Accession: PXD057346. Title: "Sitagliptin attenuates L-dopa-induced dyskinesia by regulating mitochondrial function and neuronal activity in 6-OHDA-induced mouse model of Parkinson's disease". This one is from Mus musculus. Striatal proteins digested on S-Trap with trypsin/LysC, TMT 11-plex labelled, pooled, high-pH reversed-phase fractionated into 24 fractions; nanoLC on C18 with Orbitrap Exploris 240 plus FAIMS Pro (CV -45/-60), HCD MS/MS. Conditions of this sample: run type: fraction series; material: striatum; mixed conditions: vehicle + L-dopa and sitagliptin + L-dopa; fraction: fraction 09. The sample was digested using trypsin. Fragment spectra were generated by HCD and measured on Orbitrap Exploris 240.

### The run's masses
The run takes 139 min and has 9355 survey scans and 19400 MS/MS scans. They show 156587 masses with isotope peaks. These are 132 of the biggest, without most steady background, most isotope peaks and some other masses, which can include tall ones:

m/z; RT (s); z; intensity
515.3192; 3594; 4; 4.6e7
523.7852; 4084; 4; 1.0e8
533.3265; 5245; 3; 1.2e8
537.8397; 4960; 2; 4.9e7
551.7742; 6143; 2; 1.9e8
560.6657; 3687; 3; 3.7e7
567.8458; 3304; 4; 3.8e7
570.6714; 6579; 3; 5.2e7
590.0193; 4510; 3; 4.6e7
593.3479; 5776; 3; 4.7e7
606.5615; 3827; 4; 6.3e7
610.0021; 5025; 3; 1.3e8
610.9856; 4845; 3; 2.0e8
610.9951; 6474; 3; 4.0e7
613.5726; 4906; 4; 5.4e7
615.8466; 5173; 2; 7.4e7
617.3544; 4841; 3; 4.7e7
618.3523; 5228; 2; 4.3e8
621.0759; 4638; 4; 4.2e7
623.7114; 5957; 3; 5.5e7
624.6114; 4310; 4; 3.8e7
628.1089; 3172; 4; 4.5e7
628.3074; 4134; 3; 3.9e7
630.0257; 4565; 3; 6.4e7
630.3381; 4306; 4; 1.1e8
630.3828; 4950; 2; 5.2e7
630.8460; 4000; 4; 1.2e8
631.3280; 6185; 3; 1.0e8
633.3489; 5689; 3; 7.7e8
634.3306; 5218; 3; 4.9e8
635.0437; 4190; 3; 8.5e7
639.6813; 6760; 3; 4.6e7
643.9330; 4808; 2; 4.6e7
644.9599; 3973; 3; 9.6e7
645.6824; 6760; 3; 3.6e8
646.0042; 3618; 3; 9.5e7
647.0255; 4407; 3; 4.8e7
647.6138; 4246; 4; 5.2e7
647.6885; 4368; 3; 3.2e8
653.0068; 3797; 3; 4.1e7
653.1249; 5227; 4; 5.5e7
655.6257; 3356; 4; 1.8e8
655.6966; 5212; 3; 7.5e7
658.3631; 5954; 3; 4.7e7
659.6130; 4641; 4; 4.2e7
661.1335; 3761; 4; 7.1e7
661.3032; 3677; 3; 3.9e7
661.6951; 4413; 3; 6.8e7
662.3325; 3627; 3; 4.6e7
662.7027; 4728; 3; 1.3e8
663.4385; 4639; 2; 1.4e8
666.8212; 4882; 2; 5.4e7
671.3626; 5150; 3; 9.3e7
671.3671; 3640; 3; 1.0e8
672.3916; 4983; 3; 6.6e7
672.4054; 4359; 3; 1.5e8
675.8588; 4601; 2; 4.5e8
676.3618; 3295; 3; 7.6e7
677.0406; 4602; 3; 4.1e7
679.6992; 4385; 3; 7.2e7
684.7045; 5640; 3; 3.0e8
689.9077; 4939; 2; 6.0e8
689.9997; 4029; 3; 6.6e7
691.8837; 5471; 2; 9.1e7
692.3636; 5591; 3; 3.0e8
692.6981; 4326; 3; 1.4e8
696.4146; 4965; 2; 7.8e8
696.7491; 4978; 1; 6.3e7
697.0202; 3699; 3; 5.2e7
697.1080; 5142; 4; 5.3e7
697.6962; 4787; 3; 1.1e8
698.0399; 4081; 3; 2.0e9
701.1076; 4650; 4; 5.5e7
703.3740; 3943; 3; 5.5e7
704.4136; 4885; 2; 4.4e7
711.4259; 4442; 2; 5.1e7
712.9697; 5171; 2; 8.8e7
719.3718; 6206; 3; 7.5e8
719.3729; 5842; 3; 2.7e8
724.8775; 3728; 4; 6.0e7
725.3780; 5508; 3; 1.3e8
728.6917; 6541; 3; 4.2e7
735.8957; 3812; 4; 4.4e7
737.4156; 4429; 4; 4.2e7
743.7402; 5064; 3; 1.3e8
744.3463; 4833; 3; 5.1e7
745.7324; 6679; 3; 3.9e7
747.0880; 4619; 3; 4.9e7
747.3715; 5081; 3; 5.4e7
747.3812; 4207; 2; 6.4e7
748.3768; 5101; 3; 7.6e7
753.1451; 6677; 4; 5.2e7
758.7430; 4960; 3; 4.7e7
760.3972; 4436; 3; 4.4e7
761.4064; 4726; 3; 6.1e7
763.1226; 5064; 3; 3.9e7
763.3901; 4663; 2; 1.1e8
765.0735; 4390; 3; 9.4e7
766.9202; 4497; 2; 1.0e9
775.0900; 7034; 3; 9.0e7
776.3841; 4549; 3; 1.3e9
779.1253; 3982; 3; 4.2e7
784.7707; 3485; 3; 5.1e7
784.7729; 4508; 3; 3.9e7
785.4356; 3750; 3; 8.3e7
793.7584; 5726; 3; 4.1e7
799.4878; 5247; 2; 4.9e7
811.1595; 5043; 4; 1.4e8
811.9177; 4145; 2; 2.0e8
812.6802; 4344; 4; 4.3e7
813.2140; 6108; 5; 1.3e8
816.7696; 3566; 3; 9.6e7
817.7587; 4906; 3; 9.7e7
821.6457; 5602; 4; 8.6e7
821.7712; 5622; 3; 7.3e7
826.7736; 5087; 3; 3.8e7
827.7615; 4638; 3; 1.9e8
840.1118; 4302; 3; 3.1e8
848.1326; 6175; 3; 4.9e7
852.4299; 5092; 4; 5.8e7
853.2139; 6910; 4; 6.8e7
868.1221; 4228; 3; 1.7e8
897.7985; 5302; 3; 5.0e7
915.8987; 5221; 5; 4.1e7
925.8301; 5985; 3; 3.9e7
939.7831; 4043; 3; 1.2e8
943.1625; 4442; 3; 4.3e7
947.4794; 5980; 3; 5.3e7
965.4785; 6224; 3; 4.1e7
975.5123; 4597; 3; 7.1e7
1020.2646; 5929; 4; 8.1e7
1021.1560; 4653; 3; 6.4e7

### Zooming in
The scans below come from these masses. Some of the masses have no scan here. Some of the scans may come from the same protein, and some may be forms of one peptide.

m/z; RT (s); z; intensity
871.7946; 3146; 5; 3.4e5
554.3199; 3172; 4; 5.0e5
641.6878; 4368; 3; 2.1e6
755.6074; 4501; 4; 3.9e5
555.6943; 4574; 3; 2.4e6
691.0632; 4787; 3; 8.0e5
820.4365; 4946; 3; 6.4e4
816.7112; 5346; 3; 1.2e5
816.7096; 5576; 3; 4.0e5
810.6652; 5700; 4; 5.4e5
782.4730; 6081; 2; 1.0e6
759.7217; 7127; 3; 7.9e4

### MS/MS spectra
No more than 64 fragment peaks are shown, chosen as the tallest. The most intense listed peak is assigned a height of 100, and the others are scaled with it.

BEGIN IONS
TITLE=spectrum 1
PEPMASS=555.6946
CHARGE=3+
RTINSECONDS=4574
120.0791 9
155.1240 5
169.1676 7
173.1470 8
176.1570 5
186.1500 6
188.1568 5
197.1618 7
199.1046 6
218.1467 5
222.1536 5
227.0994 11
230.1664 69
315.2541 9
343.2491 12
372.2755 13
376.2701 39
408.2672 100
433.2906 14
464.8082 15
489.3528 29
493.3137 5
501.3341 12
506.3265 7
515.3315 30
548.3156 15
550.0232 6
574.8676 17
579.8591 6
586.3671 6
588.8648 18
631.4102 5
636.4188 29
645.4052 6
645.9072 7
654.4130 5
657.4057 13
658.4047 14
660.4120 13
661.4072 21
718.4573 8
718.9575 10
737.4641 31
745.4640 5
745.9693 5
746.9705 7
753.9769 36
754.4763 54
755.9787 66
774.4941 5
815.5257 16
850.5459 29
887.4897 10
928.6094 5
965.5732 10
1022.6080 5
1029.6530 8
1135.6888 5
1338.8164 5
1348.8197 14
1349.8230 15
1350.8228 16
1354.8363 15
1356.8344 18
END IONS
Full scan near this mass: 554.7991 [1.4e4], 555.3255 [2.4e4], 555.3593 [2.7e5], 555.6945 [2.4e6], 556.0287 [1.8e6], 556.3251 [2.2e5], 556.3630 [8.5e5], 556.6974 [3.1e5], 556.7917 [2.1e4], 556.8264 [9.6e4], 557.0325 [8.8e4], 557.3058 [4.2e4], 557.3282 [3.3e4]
Top hit: [TMT6plex]-LK[TMT6plex]DLTFLK[TMT6plex] (99%)
Fragment matches: 120.08 is Imm-F; 230.17 is tag ion; 315.25 is a1+; 343.25 is b1+; 376.27 is y1+; 408.27 is b3++; 464.81 is b4++; 489.35 is y2+; 506.33 is b5-H2O++; 515.33 is b5++; 550.02 is parent-NH3+++; 579.86 is b6-H2O++; 586.37 is internal K[TMT6plex]DL; 588.86 is b6++; 636.42 is y3+; 645.41 is b7++; 645.91 is b7++ isotope; 737.46 is y4+; 815.53 is b3+; 850.55 is y5+; 928.61 is b4+; 965.57 is y6+; 1029.65 is b5+

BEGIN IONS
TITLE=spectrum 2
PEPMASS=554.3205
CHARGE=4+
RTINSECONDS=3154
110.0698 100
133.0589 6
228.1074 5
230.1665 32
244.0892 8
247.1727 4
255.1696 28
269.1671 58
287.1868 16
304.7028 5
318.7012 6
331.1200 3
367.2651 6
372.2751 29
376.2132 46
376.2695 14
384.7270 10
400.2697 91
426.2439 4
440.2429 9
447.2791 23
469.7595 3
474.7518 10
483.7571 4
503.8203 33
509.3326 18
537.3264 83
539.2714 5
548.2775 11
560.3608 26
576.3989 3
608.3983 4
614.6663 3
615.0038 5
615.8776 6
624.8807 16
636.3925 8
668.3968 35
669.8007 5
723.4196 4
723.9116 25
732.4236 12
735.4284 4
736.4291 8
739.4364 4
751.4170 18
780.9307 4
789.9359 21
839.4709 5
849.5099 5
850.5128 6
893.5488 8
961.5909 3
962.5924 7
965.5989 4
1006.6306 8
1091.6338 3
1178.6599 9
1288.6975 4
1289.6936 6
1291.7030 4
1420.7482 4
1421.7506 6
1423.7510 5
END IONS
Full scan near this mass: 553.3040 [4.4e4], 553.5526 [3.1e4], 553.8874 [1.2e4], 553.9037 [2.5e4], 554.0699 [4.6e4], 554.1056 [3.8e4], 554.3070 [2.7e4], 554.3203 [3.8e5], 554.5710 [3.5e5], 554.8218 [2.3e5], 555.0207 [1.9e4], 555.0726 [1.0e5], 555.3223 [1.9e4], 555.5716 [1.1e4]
Top hit: [TMT6plex]-GIHVDQSELLC[Carbamidomethyl]K[TMT6plex]K[TMT6plex] (99%)
Fragment matches: 110.07 is Imm-H; 230.17 is tag ion; 244.09 is internal DQ; 269.17 is b3++; 287.19 is b1+; 318.70 is b4++; 331.12 is internal DQS; 367.27 is y2++; 372.28 is a2+; 376.21 is b5++; 376.27 is y1+; 400.27 is b2+; 440.24 is b6++; 447.28 is y3++; 474.75 is b7-H2O++; 483.76 is b7++; 503.82 is y4++; 509.33 is a3+; 537.33 is b3+; 539.27 is b8-H2O++; 548.28 is b8++; 560.36 is y5++; 608.40 is a4+; 615.88 is y6-H2O++; 624.88 is y6++; 636.39 is b4+; 668.40 is y7++; 723.42 is y8-H2O++; 723.91 is y8-NH3++; 732.42 is y8++; 751.42 is b5+; 780.93 is y9-H2O++; 789.94 is y9++; 839.47 is y10++; 893.55 is y3+; 1006.63 is y4+

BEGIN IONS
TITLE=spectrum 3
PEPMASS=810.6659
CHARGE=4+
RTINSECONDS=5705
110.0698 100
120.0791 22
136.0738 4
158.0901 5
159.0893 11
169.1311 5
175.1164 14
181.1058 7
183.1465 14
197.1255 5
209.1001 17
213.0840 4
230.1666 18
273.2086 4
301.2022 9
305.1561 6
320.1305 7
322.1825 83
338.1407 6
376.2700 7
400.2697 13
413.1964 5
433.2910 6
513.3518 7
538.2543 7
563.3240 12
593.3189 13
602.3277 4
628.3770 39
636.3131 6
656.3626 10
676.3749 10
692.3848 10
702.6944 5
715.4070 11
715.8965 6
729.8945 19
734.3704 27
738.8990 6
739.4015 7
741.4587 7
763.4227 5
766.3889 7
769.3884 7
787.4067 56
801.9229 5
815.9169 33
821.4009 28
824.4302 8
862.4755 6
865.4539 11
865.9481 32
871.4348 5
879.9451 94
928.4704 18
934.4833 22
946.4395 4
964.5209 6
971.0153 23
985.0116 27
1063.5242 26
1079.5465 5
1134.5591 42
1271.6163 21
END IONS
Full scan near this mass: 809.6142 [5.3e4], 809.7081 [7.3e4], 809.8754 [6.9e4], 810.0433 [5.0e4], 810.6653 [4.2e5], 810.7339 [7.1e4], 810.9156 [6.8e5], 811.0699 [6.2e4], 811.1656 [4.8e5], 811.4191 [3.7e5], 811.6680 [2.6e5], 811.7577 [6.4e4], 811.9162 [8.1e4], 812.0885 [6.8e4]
Top hit: [TMT6plex]-AVIDLNNRWFN[Deamidated]GQPIHAELSPVTDFR (99%)
Fragment matches: 110.07 is Imm-H; 120.08 is Imm-F; 158.09 is y1-NH3+; 159.09 is Imm-W; 169.13 is internal PV-CO; 175.12 is y1+; 181.11 is internal HA-CO; 197.13 is internal PV; 209.10 is internal HA; 230.17 is tag ion; 273.21 is a1+; 301.20 is b1+; 305.16 is y2-NH3+; 320.13 is internal HAE-H2O; 322.18 is y2+; 338.14 is internal HAE; 400.27 is b2+; 413.20 is internal PVTD; 513.35 is b3+; 538.25 is y4+; 563.32 is b8++; 628.38 is b4+; 636.31 is y11++; 656.36 is b9++; 702.69 is b16+++; 729.89 is b10++; 734.37 is y6+; 741.46 is b5+; 769.39 is b18+++; 787.41 is b11++; 815.92 is b12++; 821.40 is y7+; 879.95 is b13++; 928.47 is b14++; 934.48 is y8+; 985.01 is b15++; 1063.52 is y9+; 1134.56 is y10+; 1271.62 is y11+

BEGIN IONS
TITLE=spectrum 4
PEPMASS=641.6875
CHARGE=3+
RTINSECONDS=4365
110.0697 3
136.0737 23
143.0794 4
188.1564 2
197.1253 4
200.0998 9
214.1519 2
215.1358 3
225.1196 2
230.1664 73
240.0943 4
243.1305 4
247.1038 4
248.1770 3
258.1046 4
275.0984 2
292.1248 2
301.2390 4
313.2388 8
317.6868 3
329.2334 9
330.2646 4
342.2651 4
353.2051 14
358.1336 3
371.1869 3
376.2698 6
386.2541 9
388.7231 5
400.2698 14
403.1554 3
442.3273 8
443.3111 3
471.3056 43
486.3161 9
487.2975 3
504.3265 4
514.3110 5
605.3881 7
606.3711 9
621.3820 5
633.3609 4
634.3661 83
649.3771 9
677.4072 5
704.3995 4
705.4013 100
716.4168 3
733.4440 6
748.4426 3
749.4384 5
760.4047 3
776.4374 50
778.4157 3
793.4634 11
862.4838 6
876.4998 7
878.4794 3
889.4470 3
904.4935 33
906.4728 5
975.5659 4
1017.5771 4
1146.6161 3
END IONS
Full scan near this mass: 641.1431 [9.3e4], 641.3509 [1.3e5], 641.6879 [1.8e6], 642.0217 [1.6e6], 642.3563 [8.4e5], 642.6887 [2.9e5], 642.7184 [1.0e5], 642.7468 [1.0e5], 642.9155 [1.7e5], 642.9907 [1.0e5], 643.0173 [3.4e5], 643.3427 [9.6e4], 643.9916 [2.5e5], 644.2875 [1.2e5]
Top hit: no confident match

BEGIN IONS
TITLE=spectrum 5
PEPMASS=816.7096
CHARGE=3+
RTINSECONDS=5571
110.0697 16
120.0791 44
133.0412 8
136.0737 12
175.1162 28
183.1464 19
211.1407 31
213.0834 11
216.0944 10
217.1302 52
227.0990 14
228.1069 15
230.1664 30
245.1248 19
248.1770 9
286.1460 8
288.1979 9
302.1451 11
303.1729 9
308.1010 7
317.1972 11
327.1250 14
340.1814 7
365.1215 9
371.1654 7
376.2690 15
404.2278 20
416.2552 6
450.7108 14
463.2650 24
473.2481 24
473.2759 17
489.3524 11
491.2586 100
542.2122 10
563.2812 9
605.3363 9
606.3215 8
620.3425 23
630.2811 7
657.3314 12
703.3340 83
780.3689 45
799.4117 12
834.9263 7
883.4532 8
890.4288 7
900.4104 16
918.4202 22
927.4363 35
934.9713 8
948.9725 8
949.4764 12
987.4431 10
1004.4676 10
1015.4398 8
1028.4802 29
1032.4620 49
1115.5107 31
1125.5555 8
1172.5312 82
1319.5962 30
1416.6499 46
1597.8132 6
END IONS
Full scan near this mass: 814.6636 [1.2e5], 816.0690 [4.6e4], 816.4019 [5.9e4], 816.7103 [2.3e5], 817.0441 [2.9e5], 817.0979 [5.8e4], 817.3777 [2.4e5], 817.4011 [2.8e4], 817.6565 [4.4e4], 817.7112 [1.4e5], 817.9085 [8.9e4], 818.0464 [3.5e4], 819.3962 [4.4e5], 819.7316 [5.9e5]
Top hit: [TMT6plex]-SSSPN[Deamidated]NTNPFGSTFC[Carbamidomethyl]FGLQR (95%)
Fragment matches: 120.08 is Imm-F; 133.04 is Imm-C(cam); 175.12 is y1+; 213.08 is internal PN[Deamidated]; 216.09 is internal NT; 217.13 is internal PF-CO; 230.17 is tag ion; 245.12 is internal PF; 286.15 is y2-NH3+; 302.15 is internal PFG; 303.17 is y2+; 308.10 is internal FC[Carbamidomethyl]; 317.20 is b1+; 327.13 is internal PN[Deamidated]N; 365.12 is internal C[Carbamidomethyl]FG; 404.23 is b2+; 416.26 is y3+; 463.27 is a3+; 473.25 is b3-H2O+; 473.28 is y4+; 491.26 is b3+; 542.21 is internal PN[Deamidated]NTN; 620.34 is y5+; 703.33 is b5+; 780.37 is y6+; 890.43 is a7+; 900.41 is b7-H2O+; 918.42 is b7+; 927.44 is y7+; 1004.47 is a8+; 1015.44 is b8-NH3+; 1028.48 is y8+; 1032.46 is b8+; 1115.51 is y9+; 1172.53 is y10+; 1319.60 is y11+; 1416.65 is y12+

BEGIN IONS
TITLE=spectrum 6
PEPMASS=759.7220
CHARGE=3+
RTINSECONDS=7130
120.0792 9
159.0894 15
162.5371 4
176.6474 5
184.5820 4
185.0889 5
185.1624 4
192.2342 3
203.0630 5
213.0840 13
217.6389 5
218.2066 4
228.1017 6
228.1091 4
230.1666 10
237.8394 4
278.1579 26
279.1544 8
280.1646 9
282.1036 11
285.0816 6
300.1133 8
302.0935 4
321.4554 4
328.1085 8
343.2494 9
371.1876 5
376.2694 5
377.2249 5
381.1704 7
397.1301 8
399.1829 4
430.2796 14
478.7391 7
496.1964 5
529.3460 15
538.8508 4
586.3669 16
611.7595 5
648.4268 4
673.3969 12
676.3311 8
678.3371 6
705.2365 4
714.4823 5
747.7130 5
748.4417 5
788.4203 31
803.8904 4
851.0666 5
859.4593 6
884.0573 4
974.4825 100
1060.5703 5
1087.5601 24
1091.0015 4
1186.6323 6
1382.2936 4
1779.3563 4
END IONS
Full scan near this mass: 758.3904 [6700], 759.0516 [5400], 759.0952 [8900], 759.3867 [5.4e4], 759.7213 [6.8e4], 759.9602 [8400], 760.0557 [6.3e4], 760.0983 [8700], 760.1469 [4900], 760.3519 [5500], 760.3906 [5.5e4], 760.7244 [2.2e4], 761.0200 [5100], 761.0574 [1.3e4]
Top hit: no reliable match

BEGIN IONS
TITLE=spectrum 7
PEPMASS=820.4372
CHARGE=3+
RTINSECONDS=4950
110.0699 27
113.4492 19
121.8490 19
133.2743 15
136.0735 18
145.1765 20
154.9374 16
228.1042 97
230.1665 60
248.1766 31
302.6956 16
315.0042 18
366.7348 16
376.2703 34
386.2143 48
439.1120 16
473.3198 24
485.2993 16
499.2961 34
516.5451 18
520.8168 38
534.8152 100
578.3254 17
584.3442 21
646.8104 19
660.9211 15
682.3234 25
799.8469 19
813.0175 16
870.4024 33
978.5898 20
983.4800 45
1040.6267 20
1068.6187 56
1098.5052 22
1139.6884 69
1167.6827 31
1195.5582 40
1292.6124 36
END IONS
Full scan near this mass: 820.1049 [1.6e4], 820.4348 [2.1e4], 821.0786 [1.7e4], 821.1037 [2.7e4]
Top hit: [TMT6plex]-AARQDLLAVPPDLTSAAAMYR (90%)
Fragment matches: 136.07 is Imm-Y; 230.17 is tag ion; 386.21 is b5++; 499.30 is b7++; 534.82 is b8++; 584.34 is b9++; 646.81 is y12++; 682.32 is y6+; 870.40 is y8+; 983.48 is y9+; 1040.63 is a8+; 1068.62 is b8+; 1098.51 is y10+; 1139.69 is a9+; 1167.68 is b9+; 1195.56 is y11+; 1292.61 is y12+

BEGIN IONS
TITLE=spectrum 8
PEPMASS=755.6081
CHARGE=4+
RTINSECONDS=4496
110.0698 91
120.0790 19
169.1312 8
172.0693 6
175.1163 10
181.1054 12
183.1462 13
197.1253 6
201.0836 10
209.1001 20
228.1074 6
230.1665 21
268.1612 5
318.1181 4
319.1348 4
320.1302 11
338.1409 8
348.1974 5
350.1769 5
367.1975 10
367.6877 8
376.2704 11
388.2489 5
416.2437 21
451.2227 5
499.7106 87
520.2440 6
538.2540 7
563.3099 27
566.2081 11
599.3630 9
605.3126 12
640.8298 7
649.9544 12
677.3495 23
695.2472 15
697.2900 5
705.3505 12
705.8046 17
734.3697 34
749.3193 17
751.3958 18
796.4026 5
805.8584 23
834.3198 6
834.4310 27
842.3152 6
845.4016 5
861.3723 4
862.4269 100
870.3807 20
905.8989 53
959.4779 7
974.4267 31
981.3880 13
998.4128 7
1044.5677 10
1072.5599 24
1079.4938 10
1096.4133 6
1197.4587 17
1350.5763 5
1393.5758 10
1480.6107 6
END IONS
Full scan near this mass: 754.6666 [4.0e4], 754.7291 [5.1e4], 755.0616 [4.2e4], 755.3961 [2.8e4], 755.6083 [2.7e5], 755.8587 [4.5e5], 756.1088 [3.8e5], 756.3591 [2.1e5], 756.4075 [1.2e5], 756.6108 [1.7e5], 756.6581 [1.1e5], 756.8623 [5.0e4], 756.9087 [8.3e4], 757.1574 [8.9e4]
Top hit: [TMT6plex]-WFNGQPIHAELSPVTDFREAC[Carbamidomethyl]C[Carbamidomethyl]R (99%)
Fragment matches: 110.07 is Imm-H; 120.08 is Imm-F; 169.13 is internal PV-CO; 172.07 is internal NG; 175.12 is y1+; 181.11 is internal HA-CO; 197.13 is internal PV; 201.08 is internal AE; 209.10 is internal HA; 230.17 is tag ion; 318.12 is y2-NH3+; 319.13 is internal FNG; 320.13 is internal HAE-H2O; 338.14 is internal HAE; 348.20 is internal PIH; 388.25 is a1+; 416.24 is b1+; 451.22 is internal IHAE; 499.71 is y7++; 520.24 is internal TDFR; 563.31 is b2+; 566.21 is y4+; 605.31 is b8++; 640.83 is b9++; 649.95 is y16+++; 677.35 is b3+; 695.25 is y5+; 697.29 is y11-NH3++; 705.35 is b10++; 705.80 is y11++; 734.37 is b4+; 749.32 is y12++; 796.40 is b12-H2O++; 805.86 is y13++; 834.32 is y6-NH3+; 834.43 is a5+; 845.40 is b5-NH3+; 861.37 is y14-H2O++; 862.43 is b5+; 870.38 is y14++; 905.90 is y15++; 959.48 is b6+; 974.43 is y16++; 981.39 is y7-NH3+; 998.41 is y7+; 1044.57 is a7+; 1072.56 is b7+; 1079.49 is y18++; 1096.41 is y8-NH3+; 1197.46 is y9-NH3+; 1393.58 is y11-NH3+; 1480.61 is y12-NH3+

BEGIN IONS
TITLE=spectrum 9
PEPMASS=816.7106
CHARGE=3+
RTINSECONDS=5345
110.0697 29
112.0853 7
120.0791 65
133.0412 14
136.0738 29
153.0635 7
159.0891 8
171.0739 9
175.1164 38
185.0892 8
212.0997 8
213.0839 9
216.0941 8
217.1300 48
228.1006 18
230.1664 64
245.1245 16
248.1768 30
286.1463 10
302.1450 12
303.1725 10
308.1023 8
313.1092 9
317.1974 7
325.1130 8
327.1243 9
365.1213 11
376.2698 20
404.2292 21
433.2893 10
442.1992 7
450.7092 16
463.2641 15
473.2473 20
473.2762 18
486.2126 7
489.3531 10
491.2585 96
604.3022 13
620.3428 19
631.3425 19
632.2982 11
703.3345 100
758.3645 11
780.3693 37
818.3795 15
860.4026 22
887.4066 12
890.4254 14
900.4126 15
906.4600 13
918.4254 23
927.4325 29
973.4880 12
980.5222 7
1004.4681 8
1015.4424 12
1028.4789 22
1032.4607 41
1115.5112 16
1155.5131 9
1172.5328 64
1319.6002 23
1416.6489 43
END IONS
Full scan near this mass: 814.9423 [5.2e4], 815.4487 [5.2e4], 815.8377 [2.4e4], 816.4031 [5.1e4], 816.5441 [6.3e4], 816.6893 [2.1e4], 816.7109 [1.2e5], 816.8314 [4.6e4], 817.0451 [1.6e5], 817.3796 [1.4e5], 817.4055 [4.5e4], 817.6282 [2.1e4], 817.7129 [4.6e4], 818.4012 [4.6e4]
Same precursor as scan 5, but 4 min earlier. Shared peaks include scan 5's y5+, y6+, y7+, y8+, y9+, y10+, y11+ and y12+.
Top hit: [TMT6plex]-SSSPN[Deamidated]NTNPFGSTFC[Carbamidomethyl]FGLQR (95%)
Fragment matches: 112.09 is Imm-R-NH3; 120.08 is Imm-F; 133.04 is Imm-C(cam); 175.12 is y1+; 185.09 is internal SP; 212.10 is internal NP; 213.08 is internal PN[Deamidated]; 216.09 is internal NT; 217.13 is internal PF-CO; 230.17 is tag ion; 245.12 is internal PF; 286.15 is y2-NH3+; 302.15 is internal PFG; 303.17 is y2+; 308.10 is internal FC[Carbamidomethyl]; 317.20 is b1+; 327.12 is internal PN[Deamidated]N; 365.12 is internal C[Carbamidomethyl]FG; 404.23 is b2+; 463.26 is a3+; 473.25 is b3-H2O+; 473.28 is y4+; 491.26 is b3+; 620.34 is y5+; 703.33 is b5+; 780.37 is y6+; 890.43 is a7+; 900.41 is b7-H2O+; 918.43 is b7+; 927.43 is y7+; 1004.47 is a8+; 1015.44 is b8-NH3+; 1028.48 is y8+; 1032.46 is b8+; 1115.51 is y9+; 1155.51 is y10-NH3+; 1172.53 is y10+; 1319.60 is y11+; 1416.65 is y12+

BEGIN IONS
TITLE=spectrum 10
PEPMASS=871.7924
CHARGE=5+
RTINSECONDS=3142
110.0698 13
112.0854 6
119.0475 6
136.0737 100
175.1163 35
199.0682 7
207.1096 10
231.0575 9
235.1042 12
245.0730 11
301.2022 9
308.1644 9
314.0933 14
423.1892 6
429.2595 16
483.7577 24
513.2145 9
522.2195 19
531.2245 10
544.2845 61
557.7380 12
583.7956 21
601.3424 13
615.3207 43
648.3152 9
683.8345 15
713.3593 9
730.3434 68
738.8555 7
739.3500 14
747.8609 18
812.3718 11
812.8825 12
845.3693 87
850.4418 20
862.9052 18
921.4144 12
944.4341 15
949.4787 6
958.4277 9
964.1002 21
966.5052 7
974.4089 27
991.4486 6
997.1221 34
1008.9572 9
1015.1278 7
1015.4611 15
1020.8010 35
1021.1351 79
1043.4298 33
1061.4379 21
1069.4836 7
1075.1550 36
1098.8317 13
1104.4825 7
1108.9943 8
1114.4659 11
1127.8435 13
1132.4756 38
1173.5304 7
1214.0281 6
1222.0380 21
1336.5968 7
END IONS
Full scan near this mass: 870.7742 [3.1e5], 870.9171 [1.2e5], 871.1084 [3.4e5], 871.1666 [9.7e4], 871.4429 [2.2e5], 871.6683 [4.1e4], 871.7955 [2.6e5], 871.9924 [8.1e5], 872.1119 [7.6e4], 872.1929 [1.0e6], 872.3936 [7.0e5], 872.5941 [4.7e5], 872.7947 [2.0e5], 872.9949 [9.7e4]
Top hit: [TMT6plex]-AQDADDESAYAVQYRPEAEEYTEQAEAEHVEAAQRR (99%)
Fragment matches: 110.07 is Imm-H; 112.09 is Imm-R-NH3; 136.07 is Imm-Y; 175.12 is y1+; 207.11 is internal AY-CO; 231.06 is internal DD; 235.10 is internal AY; 245.07 is internal DE; 301.20 is b1+; 429.26 is b2+; 483.76 is y8++; 544.28 is b3+; 583.80 is y10++; 601.34 is y5+; 615.32 is b4+; 648.32 is y11++; 683.83 is y12++; 713.36 is y6-NH3+; 730.34 is b5+; 738.86 is y13-H2O++; 739.35 is y13-NH3++; 747.86 is y13++; 845.37 is b6+; 862.91 is y15++; 921.41 is y23+++; 944.43 is y16++; 949.48 is y8-NH3+; 964.10 is y24+++; 966.51 is y8+; 974.41 is b7+; 997.12 is y25+++; 1008.96 is y17++; 1020.80 is y26+++; 1021.14 is y26+++ isotope; 1043.43 is b8-H2O+; 1061.44 is b8+; 1075.16 is y27+++; 1098.83 is y28+++; 1104.48 is a9+; 1108.99 is y19++; 1114.47 is b9-H2O+; 1127.84 is y29+++; 1132.48 is b9+; 1222.04 is y21++

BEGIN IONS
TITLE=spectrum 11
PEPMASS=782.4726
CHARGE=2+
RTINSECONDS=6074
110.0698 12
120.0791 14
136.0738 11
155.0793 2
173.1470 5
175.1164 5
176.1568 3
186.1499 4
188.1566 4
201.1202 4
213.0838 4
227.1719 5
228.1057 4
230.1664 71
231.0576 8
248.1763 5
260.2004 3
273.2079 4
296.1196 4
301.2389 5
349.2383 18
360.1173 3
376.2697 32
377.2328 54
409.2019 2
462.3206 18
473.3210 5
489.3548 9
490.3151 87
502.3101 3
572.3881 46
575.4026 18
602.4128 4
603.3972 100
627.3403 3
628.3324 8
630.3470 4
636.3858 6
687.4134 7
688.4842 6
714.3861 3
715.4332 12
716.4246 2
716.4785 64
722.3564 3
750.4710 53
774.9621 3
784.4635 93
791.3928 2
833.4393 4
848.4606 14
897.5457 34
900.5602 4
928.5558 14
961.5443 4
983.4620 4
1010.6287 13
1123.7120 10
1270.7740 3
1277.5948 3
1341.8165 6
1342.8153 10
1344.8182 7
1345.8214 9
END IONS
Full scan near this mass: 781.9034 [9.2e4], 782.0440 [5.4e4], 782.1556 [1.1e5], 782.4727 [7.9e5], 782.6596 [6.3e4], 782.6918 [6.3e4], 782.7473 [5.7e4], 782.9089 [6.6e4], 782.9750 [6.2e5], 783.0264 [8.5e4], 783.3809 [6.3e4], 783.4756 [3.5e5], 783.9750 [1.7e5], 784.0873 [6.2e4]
Top hit: [TMT6plex]-FLILPDM[Oxidation]LK[TMT6plex] (99%)
Fragment matches: 120.08 is Imm-F; 213.08 is internal PD; 227.17 is internal LI; 230.17 is tag ion; 349.24 is a1+; 360.12 is internal PDM[Oxidation]; 376.27 is y1+; 377.23 is b1+; 462.32 is a2+; 489.35 is y2+; 490.32 is b2+; 572.39 is y3-CH4SO+; 575.40 is a3+; 603.40 is b3+; 636.39 is y3+; 687.41 is y4-CH4SO+; 688.48 is a4+; 716.48 is b4+; 750.47 is parent-CH4SO++; 784.46 is y5-CH4SO+; 848.46 is y5+; 897.55 is y6-CH4SO+; 900.56 is a6+; 928.56 is b6+; 961.54 is y6+; 1010.63 is y7-CH4SO+; 1123.71 is y8-CH4SO+

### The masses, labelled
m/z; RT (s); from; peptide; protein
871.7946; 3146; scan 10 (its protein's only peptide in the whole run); [TMT6plex]-AQDADDESAYAVQYRPEAEEYTEQAEAEHVEAAQRR; Apba1 (rests on one peptide)
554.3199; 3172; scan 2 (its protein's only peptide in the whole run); [TMT6plex]-GIHVDQSELLC[Carbamidomethyl]K[TMT6plex]K[TMT6plex]; Rabgef1 (rests on one peptide)
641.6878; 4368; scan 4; unassigned; -
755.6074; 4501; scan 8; [TMT6plex]-WFNGQPIHAELSPVTDFREAC[Carbamidomethyl]C[Carbamidomethyl]R; U2af1
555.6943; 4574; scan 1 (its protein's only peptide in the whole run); [TMT6plex]-LK[TMT6plex]DLTFLK[TMT6plex]; Predicted gene, 58354 (A0AAQ4VMW9) (rests on one peptide)
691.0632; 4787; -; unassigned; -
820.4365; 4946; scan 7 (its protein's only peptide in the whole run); [TMT6plex]-AARQDLLAVPPDLTSAAAMYR; Unc5c (rests on one peptide)
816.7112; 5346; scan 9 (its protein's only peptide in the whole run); [TMT6plex]-SSSPN[Deamidated]NTNPFGSTFC[Carbamidomethyl]FGLQR; Phaf1 (rests on one peptide)
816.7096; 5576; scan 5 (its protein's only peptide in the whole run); [TMT6plex]-SSSPN[Deamidated]NTNPFGSTFC[Carbamidomethyl]FGLQR; Phaf1 (rests on one peptide)
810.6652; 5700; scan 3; [TMT6plex]-AVIDLNNRWFN[Deamidated]GQPIHAELSPVTDFR; U2af1
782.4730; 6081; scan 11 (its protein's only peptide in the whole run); [TMT6plex]-FLILPDM[Oxidation]LK[TMT6plex]; Snrpd3 (rests on one peptide)
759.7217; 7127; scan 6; unassigned; -

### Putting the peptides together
- Scans 3 and 8: 2 peptides of Splicing factor U2AF 35 kDa subunit (U2af1, Q9D883). These scans cover residues 126-156 of its 239 residues.